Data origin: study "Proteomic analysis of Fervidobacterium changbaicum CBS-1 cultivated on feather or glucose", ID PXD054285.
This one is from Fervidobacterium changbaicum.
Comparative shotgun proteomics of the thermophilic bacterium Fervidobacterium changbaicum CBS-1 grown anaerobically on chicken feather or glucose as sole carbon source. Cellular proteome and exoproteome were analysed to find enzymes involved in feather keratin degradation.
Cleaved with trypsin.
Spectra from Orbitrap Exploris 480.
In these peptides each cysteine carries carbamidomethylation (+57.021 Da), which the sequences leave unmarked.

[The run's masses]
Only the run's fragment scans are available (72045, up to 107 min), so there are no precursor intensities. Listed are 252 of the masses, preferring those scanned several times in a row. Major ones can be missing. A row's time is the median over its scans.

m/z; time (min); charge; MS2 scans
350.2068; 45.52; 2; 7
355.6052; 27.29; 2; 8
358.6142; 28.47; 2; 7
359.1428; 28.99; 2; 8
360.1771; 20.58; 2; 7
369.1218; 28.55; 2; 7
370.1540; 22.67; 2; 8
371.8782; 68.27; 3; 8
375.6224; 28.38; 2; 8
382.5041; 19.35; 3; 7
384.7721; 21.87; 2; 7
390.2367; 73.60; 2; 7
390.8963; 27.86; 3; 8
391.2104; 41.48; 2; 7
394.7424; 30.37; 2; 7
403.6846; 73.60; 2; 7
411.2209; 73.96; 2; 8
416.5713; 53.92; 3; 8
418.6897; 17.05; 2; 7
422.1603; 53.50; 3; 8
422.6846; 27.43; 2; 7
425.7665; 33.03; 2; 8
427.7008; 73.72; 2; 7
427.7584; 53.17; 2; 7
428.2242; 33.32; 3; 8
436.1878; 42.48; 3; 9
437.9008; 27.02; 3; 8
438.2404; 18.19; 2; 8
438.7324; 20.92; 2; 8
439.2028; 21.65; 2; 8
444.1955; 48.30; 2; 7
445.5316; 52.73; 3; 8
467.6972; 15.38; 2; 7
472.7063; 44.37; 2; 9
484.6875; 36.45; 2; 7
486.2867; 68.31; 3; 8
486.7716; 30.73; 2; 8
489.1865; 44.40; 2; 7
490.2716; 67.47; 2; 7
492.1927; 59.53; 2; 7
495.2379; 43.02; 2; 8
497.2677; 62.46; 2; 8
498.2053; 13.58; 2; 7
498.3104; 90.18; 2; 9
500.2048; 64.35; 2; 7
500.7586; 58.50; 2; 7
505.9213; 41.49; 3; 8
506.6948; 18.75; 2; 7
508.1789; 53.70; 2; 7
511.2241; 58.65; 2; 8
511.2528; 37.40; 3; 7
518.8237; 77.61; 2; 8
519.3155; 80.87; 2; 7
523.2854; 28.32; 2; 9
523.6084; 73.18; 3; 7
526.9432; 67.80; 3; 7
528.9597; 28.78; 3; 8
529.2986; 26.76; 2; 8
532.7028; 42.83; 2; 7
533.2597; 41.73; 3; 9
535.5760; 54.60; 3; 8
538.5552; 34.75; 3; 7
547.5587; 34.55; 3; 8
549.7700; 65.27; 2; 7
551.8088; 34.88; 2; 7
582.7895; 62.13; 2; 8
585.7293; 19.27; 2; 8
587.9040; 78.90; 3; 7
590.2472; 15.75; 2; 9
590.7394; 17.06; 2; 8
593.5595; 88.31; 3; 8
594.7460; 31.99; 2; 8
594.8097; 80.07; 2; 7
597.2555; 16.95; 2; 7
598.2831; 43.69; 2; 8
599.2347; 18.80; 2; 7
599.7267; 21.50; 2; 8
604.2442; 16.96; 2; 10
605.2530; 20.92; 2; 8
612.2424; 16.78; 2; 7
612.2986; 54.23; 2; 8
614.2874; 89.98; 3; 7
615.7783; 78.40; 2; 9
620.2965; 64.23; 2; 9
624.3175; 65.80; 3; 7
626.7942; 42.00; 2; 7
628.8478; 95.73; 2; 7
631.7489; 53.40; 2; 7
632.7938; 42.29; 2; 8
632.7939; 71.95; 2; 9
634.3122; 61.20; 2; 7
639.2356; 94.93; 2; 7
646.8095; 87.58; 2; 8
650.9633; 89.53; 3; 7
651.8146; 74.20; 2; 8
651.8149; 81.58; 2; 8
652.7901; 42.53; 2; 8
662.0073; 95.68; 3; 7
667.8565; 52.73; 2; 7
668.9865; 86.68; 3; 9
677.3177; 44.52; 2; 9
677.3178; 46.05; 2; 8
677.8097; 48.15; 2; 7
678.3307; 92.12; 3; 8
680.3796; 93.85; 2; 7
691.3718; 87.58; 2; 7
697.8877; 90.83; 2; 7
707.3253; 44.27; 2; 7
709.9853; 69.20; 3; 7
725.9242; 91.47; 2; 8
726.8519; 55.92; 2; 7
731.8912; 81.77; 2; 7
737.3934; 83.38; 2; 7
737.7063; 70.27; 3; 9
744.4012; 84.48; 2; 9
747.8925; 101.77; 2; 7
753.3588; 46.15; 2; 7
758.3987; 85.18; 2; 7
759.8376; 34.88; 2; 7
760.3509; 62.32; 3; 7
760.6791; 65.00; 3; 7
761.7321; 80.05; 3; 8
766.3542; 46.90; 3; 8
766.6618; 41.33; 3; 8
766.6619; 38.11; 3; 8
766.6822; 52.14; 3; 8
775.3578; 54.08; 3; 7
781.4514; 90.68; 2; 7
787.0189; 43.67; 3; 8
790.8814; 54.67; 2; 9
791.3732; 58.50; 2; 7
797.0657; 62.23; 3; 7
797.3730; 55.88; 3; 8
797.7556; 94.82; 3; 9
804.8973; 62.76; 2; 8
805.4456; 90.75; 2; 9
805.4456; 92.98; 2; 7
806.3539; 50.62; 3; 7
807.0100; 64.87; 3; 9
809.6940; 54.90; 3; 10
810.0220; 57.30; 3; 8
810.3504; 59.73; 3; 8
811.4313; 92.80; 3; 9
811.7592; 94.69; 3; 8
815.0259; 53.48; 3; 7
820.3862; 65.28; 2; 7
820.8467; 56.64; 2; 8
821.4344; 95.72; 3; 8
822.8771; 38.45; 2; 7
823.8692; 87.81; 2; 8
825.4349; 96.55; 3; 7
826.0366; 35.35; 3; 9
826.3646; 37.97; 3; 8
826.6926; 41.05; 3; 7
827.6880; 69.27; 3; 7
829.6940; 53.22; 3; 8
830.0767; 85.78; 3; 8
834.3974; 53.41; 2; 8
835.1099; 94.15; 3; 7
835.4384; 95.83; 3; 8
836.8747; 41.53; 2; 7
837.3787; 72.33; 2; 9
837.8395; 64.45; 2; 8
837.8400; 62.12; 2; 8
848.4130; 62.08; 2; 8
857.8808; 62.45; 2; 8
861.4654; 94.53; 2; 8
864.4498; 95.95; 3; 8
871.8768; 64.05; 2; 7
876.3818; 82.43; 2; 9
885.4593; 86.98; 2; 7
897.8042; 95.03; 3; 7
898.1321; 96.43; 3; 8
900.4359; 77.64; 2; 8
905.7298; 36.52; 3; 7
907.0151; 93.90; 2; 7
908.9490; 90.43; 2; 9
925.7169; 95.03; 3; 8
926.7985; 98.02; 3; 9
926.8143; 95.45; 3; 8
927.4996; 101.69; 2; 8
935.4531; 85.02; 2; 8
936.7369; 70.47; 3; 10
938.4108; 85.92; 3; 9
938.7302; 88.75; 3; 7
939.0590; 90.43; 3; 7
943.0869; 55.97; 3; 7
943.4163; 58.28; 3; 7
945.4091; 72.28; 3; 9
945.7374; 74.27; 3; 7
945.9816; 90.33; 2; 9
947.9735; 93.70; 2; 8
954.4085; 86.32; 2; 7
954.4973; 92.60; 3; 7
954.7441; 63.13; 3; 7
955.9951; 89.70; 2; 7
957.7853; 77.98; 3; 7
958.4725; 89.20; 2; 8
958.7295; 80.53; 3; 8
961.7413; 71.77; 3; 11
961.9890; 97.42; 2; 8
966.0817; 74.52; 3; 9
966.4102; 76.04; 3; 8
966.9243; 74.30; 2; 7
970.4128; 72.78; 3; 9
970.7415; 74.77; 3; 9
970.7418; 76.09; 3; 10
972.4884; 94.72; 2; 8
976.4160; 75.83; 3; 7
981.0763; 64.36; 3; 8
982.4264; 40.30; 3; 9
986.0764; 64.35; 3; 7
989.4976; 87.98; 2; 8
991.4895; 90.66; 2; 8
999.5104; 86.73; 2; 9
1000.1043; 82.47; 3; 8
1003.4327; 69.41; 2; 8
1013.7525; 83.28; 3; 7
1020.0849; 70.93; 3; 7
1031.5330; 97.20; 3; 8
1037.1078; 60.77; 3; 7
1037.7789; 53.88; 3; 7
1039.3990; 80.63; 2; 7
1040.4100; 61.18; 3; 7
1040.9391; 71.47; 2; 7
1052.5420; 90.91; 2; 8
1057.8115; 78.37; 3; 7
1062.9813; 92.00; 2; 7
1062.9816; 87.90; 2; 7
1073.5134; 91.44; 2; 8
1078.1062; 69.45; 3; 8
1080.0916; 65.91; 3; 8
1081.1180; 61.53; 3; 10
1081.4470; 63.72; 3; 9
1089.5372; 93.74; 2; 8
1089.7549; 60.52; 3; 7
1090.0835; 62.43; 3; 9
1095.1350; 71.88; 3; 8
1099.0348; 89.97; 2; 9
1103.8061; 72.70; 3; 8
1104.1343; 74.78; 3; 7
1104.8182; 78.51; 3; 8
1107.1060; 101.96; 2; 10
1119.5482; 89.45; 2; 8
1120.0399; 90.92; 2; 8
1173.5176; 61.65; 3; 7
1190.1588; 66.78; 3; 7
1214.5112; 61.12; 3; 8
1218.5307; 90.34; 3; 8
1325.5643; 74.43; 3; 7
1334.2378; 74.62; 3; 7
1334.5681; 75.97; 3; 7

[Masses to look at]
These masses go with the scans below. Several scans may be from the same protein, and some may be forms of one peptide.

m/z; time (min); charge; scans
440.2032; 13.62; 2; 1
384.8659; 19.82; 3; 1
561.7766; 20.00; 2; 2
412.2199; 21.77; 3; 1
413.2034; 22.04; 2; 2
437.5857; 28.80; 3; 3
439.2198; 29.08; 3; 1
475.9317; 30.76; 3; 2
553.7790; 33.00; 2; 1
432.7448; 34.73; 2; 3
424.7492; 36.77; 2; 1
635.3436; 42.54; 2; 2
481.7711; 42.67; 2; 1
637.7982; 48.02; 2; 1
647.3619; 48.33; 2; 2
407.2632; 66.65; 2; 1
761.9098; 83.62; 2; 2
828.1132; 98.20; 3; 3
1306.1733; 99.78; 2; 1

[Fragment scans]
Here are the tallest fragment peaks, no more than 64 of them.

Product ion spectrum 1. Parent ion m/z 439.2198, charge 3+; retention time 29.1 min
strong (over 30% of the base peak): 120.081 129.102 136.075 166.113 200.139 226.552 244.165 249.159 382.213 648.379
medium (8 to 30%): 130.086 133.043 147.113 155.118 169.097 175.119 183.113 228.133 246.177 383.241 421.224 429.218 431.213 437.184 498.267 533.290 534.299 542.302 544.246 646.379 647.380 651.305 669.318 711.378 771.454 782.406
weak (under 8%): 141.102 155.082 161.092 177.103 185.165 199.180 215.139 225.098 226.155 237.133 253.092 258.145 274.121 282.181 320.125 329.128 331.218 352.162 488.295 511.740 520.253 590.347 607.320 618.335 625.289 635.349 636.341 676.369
First choice: YICPANVDHVK
Estimated confidence: 0.95
What each peak is: 129.102: y1-H2O+, 130.086: y1-NH3+, 133.043: Imm-C(cam), 136.075: Imm-Y, 147.113: y1+, 246.177: y2+, 249.159: a2+, 329.128: internal CPA, 352.162: internal VDH, 383.241: y3+, 437.184: b3+, 498.267: y4+, 511.740: y9-NH3++, 520.253: y9++, 711.378: y6+, 782.406: y7+

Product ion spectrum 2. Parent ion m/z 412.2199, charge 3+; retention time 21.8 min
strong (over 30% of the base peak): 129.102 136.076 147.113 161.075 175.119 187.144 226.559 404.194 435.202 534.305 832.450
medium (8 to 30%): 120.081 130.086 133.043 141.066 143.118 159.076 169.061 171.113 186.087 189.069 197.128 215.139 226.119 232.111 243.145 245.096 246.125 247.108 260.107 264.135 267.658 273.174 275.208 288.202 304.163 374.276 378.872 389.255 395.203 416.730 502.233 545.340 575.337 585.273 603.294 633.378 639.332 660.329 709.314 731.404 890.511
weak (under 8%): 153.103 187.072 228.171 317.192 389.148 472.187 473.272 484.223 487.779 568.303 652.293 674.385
First choice: GMTLTGEGVNKK
Estimated confidence: 0.99
What each peak is: 129.102: y1-H2O+, 130.086: y1-NH3+, 147.113: y1+, 161.075: a2+, 189.069: b2+, 273.174: y5++, 275.208: y2+, 389.255: y3+, 416.730: y8++, 473.272: y9++, 545.340: y5+, 674.385: y6+, 731.404: y7+, 832.450: y8+
Likely also present: TPM(ox)GSLVCVKK (3+, m/z 412.55): 374.276: y3+, 534.305: y4+, 633.378: y5+, 890.511: y8+

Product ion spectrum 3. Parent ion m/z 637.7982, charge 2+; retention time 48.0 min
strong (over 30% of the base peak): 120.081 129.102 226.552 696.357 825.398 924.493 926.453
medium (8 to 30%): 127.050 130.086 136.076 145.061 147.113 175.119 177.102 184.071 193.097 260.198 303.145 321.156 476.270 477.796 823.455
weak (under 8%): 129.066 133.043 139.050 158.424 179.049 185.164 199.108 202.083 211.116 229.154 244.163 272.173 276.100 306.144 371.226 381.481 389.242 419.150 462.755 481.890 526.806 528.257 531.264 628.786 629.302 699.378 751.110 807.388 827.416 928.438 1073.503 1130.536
First choice: GSGFTEGYSELK
Estimated confidence: 0.99
What each peak is: 120.081: Imm-F, 127.050: b2-H2O+, 129.102: y1-H2O+, 130.086: y1-NH3+, 136.076: Imm-Y, 145.061: b2+, 147.113: y1+, 184.071: b3-H2O+, 202.083: b3+, 260.198: y2+, 306.144: internal GFT, 371.226: y3-H2O+, 389.242: y3+, 476.270: y4+, 528.257: y9-H2O++, 628.786: precursor-H2O++, 696.357: y6+, 807.388: y7-H2O+, 825.398: y7+, 926.453: y8+, 1073.503: y9+, 1130.536: y10+

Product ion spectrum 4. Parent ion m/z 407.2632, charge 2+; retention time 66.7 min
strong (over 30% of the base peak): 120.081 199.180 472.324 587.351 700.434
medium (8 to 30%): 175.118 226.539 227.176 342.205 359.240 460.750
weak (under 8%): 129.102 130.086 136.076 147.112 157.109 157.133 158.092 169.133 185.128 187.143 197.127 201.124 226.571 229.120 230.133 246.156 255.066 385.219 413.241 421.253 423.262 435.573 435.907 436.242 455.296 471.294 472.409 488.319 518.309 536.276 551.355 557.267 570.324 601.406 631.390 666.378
First choice: ILDILAR
Estimated confidence: 0.50
Not ruled out: LLDLLAR 0.50
I/L variants: identical fragment masses.
What each peak is (best match): 157.109: y1-H2O+, 157.133: internal LA-CO, 158.092: y1-NH3+, 175.118: y1+, 185.128: internal LA, 199.180: a2+, 201.124: internal LD-CO, 227.176: b2+, 229.120: internal LD, 246.156: y2+, 342.205: b3+, 359.240: y3+, 413.241: internal DILA, 455.296: y4-NH3+, 472.324: y4+, 570.324: y5-NH3+, 587.351: y5+, 700.434: y6+

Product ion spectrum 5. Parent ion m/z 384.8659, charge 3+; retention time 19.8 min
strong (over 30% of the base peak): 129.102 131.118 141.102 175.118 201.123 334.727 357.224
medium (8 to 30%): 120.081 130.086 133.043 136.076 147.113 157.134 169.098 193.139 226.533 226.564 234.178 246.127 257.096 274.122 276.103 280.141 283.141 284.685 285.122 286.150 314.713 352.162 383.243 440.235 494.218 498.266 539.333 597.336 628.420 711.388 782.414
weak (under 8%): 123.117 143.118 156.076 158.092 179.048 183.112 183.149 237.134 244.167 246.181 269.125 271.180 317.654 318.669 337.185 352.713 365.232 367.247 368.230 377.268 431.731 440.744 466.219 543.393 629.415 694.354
Compared with scan 1, this peptide measures about 163.06 Da lighter. Shared peaks include that scan's y1+, y2+, y3+, y4+ and y7+. Shifted by that mass: scan 1's b3+ to 274.122 (b2+ here).
First choice: ICPANVDHVK
Estimated confidence: 0.99
What each peak is: 129.102: y1-H2O+, 130.086: y1-NH3+, 133.043: Imm-C(cam), 147.113: y1+, 246.127: a2+, 246.181: y2+, 274.122: b2+, 365.232: y3-H2O+, 383.243: y3+, 440.235: y8++, 498.266: y4+, 597.336: y5+, 694.354: y6-NH3+, 782.414: y7+

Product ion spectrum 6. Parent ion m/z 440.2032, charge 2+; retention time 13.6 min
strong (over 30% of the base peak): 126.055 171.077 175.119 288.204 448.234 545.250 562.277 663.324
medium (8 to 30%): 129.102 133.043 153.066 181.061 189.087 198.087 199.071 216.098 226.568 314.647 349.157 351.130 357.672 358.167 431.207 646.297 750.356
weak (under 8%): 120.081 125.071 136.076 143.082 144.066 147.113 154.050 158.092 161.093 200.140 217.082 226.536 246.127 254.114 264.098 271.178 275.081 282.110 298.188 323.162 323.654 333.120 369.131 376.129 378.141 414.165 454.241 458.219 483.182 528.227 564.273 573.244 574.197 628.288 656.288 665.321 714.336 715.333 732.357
First choice: ESTNCIR
Estimated confidence: 0.99
What each peak is: 133.043: Imm-C(cam), 158.092: y1-NH3+, 175.119: y1+, 189.087: a2+, 198.087: internal TN-H2O, 199.071: b2-H2O+, 216.098: internal TN, 217.082: b2+, 271.178: y2-NH3+, 275.081: internal NC, 288.204: y2+, 323.162: y5-H2O++, 323.654: y5-NH3++, 376.129: internal TNC, 414.165: b4-H2O+, 431.207: y3-NH3+, 448.234: y3+, 545.250: y4-NH3+, 562.277: y4+, 574.197: b5-H2O+, 646.297: y5-NH3+, 663.324: y5+, 750.356: y6+

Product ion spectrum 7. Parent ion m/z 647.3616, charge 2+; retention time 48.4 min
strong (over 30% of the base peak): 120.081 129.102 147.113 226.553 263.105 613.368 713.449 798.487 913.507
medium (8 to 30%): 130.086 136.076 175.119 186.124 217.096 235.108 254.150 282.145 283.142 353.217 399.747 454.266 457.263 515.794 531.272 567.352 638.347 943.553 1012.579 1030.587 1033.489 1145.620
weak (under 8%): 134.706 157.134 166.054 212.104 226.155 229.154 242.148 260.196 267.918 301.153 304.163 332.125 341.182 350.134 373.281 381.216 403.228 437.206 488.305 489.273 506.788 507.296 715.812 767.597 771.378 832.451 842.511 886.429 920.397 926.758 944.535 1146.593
First choice: (pyro)-QAVVDGKPLVER
Estimated confidence: 0.99
What each peak is: 175.119: y1+, 254.150: a3+, 282.145: b3+, 301.153: internal DGK, 304.163: y2+, 341.182: b7++, 353.217: a4+, 381.216: b4+, 399.747: y7++, 403.228: y3+, 457.263: y8++, 506.788: y9++, 613.368: y5+, 638.347: precursor-H2O++, 798.487: y7+, 913.507: y8+, 1012.579: y9+

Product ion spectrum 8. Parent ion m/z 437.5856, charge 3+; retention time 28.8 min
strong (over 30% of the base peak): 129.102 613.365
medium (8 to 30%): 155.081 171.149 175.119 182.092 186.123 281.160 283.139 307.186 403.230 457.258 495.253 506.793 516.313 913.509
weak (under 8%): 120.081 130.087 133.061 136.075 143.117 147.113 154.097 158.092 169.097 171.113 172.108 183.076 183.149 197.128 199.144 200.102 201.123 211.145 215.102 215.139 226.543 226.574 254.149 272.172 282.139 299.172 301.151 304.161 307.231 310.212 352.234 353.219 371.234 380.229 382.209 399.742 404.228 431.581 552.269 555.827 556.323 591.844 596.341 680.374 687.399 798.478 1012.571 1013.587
Relative to scan 7, the neutral mass is about 17.03 Da heavier. Shared peaks include scan 7's y3+, y5+, y7+, y7++, y8+, y8++, y9+ and y9++. Moved by the same mass: that scan's b3+ to 299.172.
First choice: QAVVDGKPLVER
Estimated confidence: 0.99
What each peak is: 143.117: internal AV-CO, 158.092: y1-NH3+, 171.113: internal AV, 171.149: internal VV-CO, 172.108: a2+, 175.119: y1+, 182.092: b2-H2O+, 183.076: b2-NH3+, 183.149: internal PL-CO, 186.123: internal GK, 199.144: internal VV, 200.102: b2+, 211.145: internal PL, 215.102: internal VD, 281.160: b3-H2O+, 299.172: b3+, 301.151: internal DGK, 304.161: y2+, 307.186: y5++, 310.212: internal PLV, 371.234: y6++, 380.229: b4-H2O+, 399.742: y7++, 403.230: y3+, 431.581: precursor-H2O+++, 457.258: y8++, 495.253: b5-H2O+, 506.793: y9++, 516.313: y4+, 556.323: y10++, 591.844: y11++, 596.341: y5-NH3+, 613.365: y5+, 680.374: b7-H2O+, 798.478: y7+, 913.509: y8+, 1012.571: y9+

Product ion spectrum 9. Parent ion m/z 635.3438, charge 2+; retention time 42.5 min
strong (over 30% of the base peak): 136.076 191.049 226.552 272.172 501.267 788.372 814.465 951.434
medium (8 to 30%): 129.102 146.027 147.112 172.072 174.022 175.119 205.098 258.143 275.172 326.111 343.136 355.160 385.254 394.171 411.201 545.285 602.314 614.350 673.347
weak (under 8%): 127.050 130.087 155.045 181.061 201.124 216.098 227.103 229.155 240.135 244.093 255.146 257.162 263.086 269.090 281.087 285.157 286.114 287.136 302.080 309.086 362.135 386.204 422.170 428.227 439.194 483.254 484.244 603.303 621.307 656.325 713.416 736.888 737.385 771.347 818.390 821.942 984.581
First choice: GNNGITVIPEQK
Estimated confidence: 0.99
What each peak is: 129.102: y1-H2O+, 130.087: y1-NH3+, 147.112: y1+, 155.045: b2-NH3+, 172.072: b2+, 257.162: y2-H2O+, 258.143: y2-NH3+, 269.090: b3-NH3+, 275.172: y2+, 285.157: internal NGI, 286.114: b3+, 326.111: b4-NH3+, 343.136: b4+, 355.160: internal PEQ, 386.204: y3-H2O+, 439.194: b5-NH3+, 483.254: y4-H2O+, 484.244: y4-NH3+, 501.267: y4+, 614.350: y5+, 713.416: y6+, 814.465: y7+, 984.581: y9+

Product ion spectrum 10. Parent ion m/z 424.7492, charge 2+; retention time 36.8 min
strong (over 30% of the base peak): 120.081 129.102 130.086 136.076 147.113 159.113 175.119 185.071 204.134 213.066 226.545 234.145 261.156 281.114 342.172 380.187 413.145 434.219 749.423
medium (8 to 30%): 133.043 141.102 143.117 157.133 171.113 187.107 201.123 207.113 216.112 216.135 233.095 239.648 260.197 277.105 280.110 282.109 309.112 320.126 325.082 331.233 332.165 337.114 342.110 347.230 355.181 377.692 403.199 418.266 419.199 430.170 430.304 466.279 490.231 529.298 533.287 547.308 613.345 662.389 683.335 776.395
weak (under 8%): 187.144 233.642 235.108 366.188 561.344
First choice: VSTMVAIK
Estimated confidence: 0.99
What each peak is: 129.102: y1-H2O+, 130.086: y1-NH3+, 147.113: y1+, 159.113: a2+, 187.107: b2+, 260.197: y2+, 320.126: internal STM, 331.233: y3+, 332.165: internal TMV, 403.199: internal TMVA, 419.199: b4+, 430.304: y4+, 561.344: y5+, 662.389: y6+, 749.423: y7+

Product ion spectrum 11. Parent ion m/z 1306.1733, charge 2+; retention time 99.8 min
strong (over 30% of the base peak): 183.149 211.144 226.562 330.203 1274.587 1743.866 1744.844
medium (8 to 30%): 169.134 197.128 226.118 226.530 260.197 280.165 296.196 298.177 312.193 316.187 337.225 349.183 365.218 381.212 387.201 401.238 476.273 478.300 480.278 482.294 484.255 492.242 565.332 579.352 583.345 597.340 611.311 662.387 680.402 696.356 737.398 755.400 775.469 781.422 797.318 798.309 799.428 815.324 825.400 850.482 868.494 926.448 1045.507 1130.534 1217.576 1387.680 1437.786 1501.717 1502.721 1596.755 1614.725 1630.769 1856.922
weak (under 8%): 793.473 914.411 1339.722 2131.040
Against scan 3, the neutral mass is about 1336.75 Da heavier. Recurring here: that scan's y2+, y4+, y6+, y7+, y8+ and y10+.
First choice: IGTPISWIIENLGSGFTEGYSELK
Estimated confidence: 0.99
What each peak is: 260.197: y2+, 280.165: internal PIS-H2O, 298.177: internal PIS, 312.193: internal TPI, 387.201: internal ISW, 476.273: y4+, 482.294: b5+, 484.255: internal PISW, 597.340: internal PISWI, 696.356: y6+, 737.398: b7-H2O+, 755.400: b7+, 825.400: y7+, 850.482: b8-H2O+, 868.494: b8+, 926.448: y8+, 1130.534: y10+, 1217.576: y11+, 1274.587: y12+, 1387.680: y13+, 1501.717: y14+, 1502.721: y14+ iso1, 1630.769: y15+, 1743.866: y16+, 1856.922: y17+

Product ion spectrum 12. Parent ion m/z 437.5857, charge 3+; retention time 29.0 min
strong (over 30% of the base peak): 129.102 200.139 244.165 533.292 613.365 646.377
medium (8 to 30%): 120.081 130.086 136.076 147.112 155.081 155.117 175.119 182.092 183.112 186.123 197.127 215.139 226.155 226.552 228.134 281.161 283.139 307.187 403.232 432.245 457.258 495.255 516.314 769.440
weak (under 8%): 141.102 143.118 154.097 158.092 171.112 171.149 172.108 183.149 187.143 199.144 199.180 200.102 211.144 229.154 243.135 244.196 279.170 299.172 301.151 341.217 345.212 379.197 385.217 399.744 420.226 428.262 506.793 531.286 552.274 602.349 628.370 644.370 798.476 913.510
Same precursor as scan 8 and at about the same time. Shared peaks include scan 8's y4+, y5+, y5++, y7+, y7++, y8+, y8++ and y9++.
First choice: QAVVDGKPLVER
Estimated confidence: 0.99
What each peak is: 158.092: y1-NH3+, 172.108: a2+, 175.119: y1+, 182.092: b2-H2O+, 200.102: b2+, 281.161: b3-H2O+, 299.172: b3+, 301.151: internal DGK, 307.187: y5++, 385.217: y3-H2O+, 399.744: y7++, 403.232: y3+, 457.258: y8++, 495.255: b5-H2O+, 506.793: y9++, 516.314: y4+, 552.274: b6-H2O+, 613.365: y5+, 798.476: y7+, 913.510: y8+
Likely also present: NLITSTPK (2+, m/z 437.26): 147.112: y1+, 228.134: b2+, 244.165: y2+, 341.217: b3+, 345.212: y3+, 432.245: y4+, 533.292: y5+, 646.377: y6+

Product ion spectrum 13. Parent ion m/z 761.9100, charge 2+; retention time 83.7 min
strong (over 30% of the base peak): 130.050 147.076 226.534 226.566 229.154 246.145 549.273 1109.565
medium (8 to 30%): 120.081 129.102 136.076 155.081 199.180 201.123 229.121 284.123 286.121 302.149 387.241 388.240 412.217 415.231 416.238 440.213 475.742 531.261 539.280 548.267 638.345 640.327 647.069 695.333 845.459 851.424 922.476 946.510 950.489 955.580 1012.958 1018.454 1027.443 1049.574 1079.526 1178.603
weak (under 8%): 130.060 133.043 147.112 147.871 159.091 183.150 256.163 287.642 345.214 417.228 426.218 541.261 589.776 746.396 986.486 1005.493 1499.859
First choice: EVPSGGLPADVGVVVQ
Estimated confidence: 0.80
What each peak is: 130.050: y1-NH3+, 147.076: y1+, 201.123: a2+, 229.121: b2+, 246.145: y2+, 256.163: internal VGV, 284.123: internal PAD, 345.214: y3+, 412.217: internal PSGGL, 440.213: internal PADVG, 539.280: internal PADVGV, 640.327: b7+, 1079.526: b12+, 1178.603: b13+

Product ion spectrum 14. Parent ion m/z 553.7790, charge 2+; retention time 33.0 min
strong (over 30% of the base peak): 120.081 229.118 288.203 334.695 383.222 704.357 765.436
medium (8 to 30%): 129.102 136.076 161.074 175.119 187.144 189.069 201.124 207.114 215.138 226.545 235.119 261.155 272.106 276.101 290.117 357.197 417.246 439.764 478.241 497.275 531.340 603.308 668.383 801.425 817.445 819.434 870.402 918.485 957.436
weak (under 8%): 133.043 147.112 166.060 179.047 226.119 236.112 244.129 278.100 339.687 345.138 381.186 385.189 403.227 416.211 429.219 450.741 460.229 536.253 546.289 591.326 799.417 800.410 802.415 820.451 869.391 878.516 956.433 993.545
Compared with scan 2, this peptide measures about 128.09 Da lighter. Recurring here: that scan's b2+ and y1+. Moved by the same mass: that scan's y3+ to 261.155 (y2+ here), y5+ to 417.246 (y4+ here), y6+ to 546.289 (y5+ here), y7+ to 603.308 (y6+ here), y8+ to 704.357 (y7+ here).
First choice: GMTLTGEGVNK
Estimated confidence: 0.99
What each peak is: 129.102: y1-H2O+, 147.112: y1+, 161.074: a2+, 189.069: b2+, 244.129: y2-NH3+, 261.155: y2+, 272.106: b3-H2O+, 290.117: b3+, 345.138: internal TGEG, 385.189: b4-H2O+, 417.246: y4+, 450.741: y9-H2O++, 546.289: y5+, 603.308: y6+, 704.357: y7+, 800.410: y8-NH3+, 817.445: y8+, 918.485: y9+

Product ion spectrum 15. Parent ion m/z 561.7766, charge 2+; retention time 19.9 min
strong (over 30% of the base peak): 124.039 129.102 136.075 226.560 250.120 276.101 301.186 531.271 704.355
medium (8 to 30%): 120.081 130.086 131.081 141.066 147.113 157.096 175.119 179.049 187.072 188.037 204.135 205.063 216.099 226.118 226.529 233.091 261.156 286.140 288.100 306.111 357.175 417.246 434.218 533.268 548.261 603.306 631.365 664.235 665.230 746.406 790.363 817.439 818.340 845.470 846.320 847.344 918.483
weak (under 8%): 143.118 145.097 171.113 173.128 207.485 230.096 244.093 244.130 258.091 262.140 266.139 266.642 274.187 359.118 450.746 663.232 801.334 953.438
Relative to scan 14, the neutral mass is about 16.00 Da heavier. Shared peaks include that scan's y1+, y2+, y4+, y6+, y7+, y8+ and y9+. Moved by the same mass: scan 14's b2+ to 205.063, b3+ to 306.111.
First choice: GM(ox)TLTGEGVNK
Estimated confidence: 0.99
What each peak is: 129.102: y1-H2O+, 130.086: y1-NH3+, 141.066: b2-CH4SO+, 147.113: y1+, 205.063: b2+, 244.093: internal GEG, 244.130: y2-NH3+, 261.156: y2+, 286.140: internal EGV, 288.100: b3-H2O+, 306.111: b3+, 417.246: y4+, 450.746: y9-H2O++, 533.268: y10++, 603.306: y6+, 704.355: y7+, 817.439: y8+, 918.483: y9+

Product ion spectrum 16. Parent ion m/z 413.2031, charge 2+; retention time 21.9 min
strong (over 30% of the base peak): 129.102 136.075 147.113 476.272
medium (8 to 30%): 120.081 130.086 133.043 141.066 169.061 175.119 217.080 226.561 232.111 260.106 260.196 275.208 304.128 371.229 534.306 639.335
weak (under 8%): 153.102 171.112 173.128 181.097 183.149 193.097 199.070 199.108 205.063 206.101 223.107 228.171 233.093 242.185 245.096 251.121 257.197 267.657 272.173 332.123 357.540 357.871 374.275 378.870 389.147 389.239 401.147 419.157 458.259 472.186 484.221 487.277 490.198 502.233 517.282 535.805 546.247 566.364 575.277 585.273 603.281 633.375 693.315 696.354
Relative to scan 3, the neutral mass is about 449.19 Da lighter. Shared peaks include scan 3's y1+, y2+, y3+, y4+ and y6+.
First choice: EGYSELK
Estimated confidence: 0.99
What each peak is: 129.102: y1-H2O+, 130.086: y1-NH3+, 136.075: Imm-Y, 147.113: y1+, 169.061: b2-H2O+, 199.070: internal SE-H2O, 217.080: internal SE, 242.185: y2-H2O+, 260.196: y2+, 332.123: b3-H2O+, 371.229: y3-H2O+, 389.239: y3+, 419.157: b4-H2O+, 458.259: y4-H2O+, 476.272: y4+, 639.335: y5+, 696.354: y6+

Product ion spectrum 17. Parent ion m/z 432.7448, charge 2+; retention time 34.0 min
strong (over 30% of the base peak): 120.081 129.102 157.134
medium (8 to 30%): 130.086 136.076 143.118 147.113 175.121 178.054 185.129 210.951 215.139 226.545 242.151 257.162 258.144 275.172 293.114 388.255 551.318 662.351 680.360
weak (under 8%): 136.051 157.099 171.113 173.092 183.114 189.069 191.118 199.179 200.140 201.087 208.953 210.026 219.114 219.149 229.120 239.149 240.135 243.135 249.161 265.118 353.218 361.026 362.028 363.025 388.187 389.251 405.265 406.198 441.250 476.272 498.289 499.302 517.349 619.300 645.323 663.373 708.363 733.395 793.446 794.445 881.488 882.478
First choice: AIEYLQK
Estimated confidence: 0.99
What each peak is: 129.102: y1-H2O+, 130.086: y1-NH3+, 136.076: Imm-Y, 147.113: y1+, 157.134: a2+, 185.129: b2+, 215.139: internal IE-CO, 242.151: internal LQ, 243.135: internal IE, 257.162: y2-H2O+, 258.144: y2-NH3+, 265.118: internal EY-CO, 275.172: y2+, 293.114: internal EY, 388.187: internal IEY-H2O, 388.255: y3+, 406.198: internal IEY, 551.318: y4+, 662.351: y5-H2O+, 680.360: y5+, 793.446: y6+

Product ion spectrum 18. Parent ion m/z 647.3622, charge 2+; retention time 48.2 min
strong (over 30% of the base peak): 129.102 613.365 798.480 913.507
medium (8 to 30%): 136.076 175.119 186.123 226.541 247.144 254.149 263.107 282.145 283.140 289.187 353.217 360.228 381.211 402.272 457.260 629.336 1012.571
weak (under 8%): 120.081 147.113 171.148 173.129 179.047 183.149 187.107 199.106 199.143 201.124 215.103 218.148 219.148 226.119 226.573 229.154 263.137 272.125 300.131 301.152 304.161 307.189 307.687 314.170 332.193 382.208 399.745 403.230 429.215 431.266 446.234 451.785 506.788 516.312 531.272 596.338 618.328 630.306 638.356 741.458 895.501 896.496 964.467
Same precursor as scan 7 and at about the same time. The peaks in common include scan 7's y3+, y5+, y7+, y7++, y8+, y8++, y9+ and y9++.
First choice: (pyro)-QAVVDGKPLVER
Estimated confidence: 0.99
What each peak is: 171.148: internal VV-CO, 175.119: y1+, 186.123: internal GK, 187.107: internal VD-CO, 199.143: internal VV, 215.103: internal VD, 254.149: a3+, 272.125: internal VDG, 282.145: b3+, 301.152: internal DGK, 304.161: y2+, 314.170: internal VVD, 353.217: a4+, 381.211: b4+, 399.745: y7++, 403.230: y3+, 457.260: y8++, 506.788: y9++, 516.312: y4+, 596.338: y5-NH3+, 613.365: y5+, 638.356: precursor-H2O++, 741.458: y6+, 798.480: y7+, 895.501: y8-H2O+, 896.496: y8-H2O+ iso1, 913.507: y8+, 1012.571: y9+

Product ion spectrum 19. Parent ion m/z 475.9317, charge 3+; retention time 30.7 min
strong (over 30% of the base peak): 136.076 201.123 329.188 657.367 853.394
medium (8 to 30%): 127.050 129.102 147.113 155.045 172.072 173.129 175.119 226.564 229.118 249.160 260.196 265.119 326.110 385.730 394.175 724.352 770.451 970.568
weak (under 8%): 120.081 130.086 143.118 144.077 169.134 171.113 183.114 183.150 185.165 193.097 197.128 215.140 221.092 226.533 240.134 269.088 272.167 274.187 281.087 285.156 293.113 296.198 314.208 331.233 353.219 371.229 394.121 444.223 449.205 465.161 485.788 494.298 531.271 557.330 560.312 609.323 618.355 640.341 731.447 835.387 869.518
Relative to scan 9, this peptide measures about 156.10 Da heavier. Shared peaks include scan 9's b2+. Moved by the same mass: that scan's y4+ to 657.367 (y5+ here), y5+ to 770.451 (y6+ here), y6+ to 869.518 (y7+ here), y7+ to 970.568 (y8+ here).
First choice: GNNGITVIPEQKR
Estimated confidence: 0.99
What each peak is: 144.077: a2+, 155.045: b2-NH3+, 172.072: b2+, 175.119: y1+, 269.088: b3-NH3+, 285.156: internal NGI, 296.198: internal ITV-H2O, 314.208: internal ITV, 326.110: b4-NH3+, 329.188: y5++, 371.229: internal GITV, 385.730: y6++, 485.788: y8++, 560.312: y4+, 640.341: y5-NH3+, 657.367: y5+, 770.451: y6+, 869.518: y7+, 970.568: y8+

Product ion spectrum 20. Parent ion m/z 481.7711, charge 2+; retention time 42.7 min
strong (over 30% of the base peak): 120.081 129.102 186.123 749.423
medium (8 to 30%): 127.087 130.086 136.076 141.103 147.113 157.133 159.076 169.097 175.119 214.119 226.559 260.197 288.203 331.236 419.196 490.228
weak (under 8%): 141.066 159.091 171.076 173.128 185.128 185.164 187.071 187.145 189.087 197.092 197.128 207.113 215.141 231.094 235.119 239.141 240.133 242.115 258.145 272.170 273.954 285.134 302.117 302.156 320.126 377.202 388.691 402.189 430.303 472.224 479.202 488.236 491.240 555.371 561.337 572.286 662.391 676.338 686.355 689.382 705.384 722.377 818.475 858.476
Relative to scan 10, the neutral mass is about 114.04 Da heavier. The peaks in common include scan 10's y1+, y2+, y3+, y4+, y6+ and y7+.
First choice: NVSTMVAIK
Estimated confidence: 0.99
What each peak is: 129.102: y1-H2O+, 130.086: y1-NH3+, 147.113: y1+, 186.123: a2+, 197.092: b2-NH3+, 214.119: b2+, 260.197: y2+, 302.117: internal STM-H2O, 302.156: internal MVA, 320.126: internal STM, 331.236: y3+, 419.196: internal VSTM, 430.303: y4+, 662.391: y6+, 749.423: y7+

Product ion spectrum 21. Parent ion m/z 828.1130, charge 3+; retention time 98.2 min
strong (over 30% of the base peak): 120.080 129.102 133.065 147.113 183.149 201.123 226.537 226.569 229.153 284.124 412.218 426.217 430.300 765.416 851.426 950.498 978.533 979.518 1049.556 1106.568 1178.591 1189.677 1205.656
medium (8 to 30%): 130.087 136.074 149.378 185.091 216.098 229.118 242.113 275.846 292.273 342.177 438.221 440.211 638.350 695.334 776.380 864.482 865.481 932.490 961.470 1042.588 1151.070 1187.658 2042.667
First choice: EVPSGGLPADVGVVVQNVSTM(ox)VAIK
Estimated confidence: 0.90
What each peak is: 129.102: y1-H2O+, 130.087: y1-NH3+, 147.113: y1+, 201.123: a2+, 229.118: b2+, 242.113: internal PSG, 284.124: internal PAD, 342.177: internal VQN, 412.218: internal PSGGL, 430.300: y4+, 440.211: internal PADVG, 765.416: y7+, 864.482: y8+, 978.533: y9+, 1042.588: y10-CH4SO+, 1106.568: y10+, 1178.591: b13+, 1187.658: y11-H2O+, 1205.656: y11+

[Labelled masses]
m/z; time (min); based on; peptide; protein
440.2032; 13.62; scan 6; ESTNCIR; rnfC
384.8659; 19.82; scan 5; ICPANVDHVK; rnfC
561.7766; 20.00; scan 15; GM(ox)TLTGEGVNK; rnfC
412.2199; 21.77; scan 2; GMTLTGEGVNKK; rnfC
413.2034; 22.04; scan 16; EGYSELK; rnfC
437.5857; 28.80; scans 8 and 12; QAVVDGKPLVER; rnfC
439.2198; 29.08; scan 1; YICPANVDHVK; rnfC
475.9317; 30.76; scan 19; GNNGITVIPEQKR; rnfC
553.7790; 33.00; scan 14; GMTLTGEGVNK; rnfC
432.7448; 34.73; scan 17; AIEYLQK; rnfC
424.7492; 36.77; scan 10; VSTMVAIK; rnfC
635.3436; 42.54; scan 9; GNNGITVIPEQK; rnfC
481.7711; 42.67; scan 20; NVSTMVAIK; rnfC
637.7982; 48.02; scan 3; GSGFTEGYSELK; rnfC
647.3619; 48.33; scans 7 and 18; (pyro)-QAVVDGKPLVER; rnfC
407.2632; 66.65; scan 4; ILDILAR (I or L uncertain); rnfC
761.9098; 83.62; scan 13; EVPSGGLPADVGVVVQ (uncertain); rnfC, if the peptide is right
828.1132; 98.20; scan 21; EVPSGGLPADVGVVVQNVSTM(ox)VAIK; rnfC
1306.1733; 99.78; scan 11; IGTPISWIIENLGSGFTEGYSELK; rnfC

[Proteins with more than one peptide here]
- Scans 1, 2, 3, 4, 5, 6, 7, 8, 9, 10, 11, 12, 14, 15, 16, 17, 18, 19, 20 and 21: 16 peptides of Ion-translocating oxidoreductase complex subunit C (rnfC, A0ABX5QUL3). These scans cover residues 207-213, 244-292, 299-322, 344-363, 379-385 and 408-418 of its 435 residues. Scan 13 may belong here too.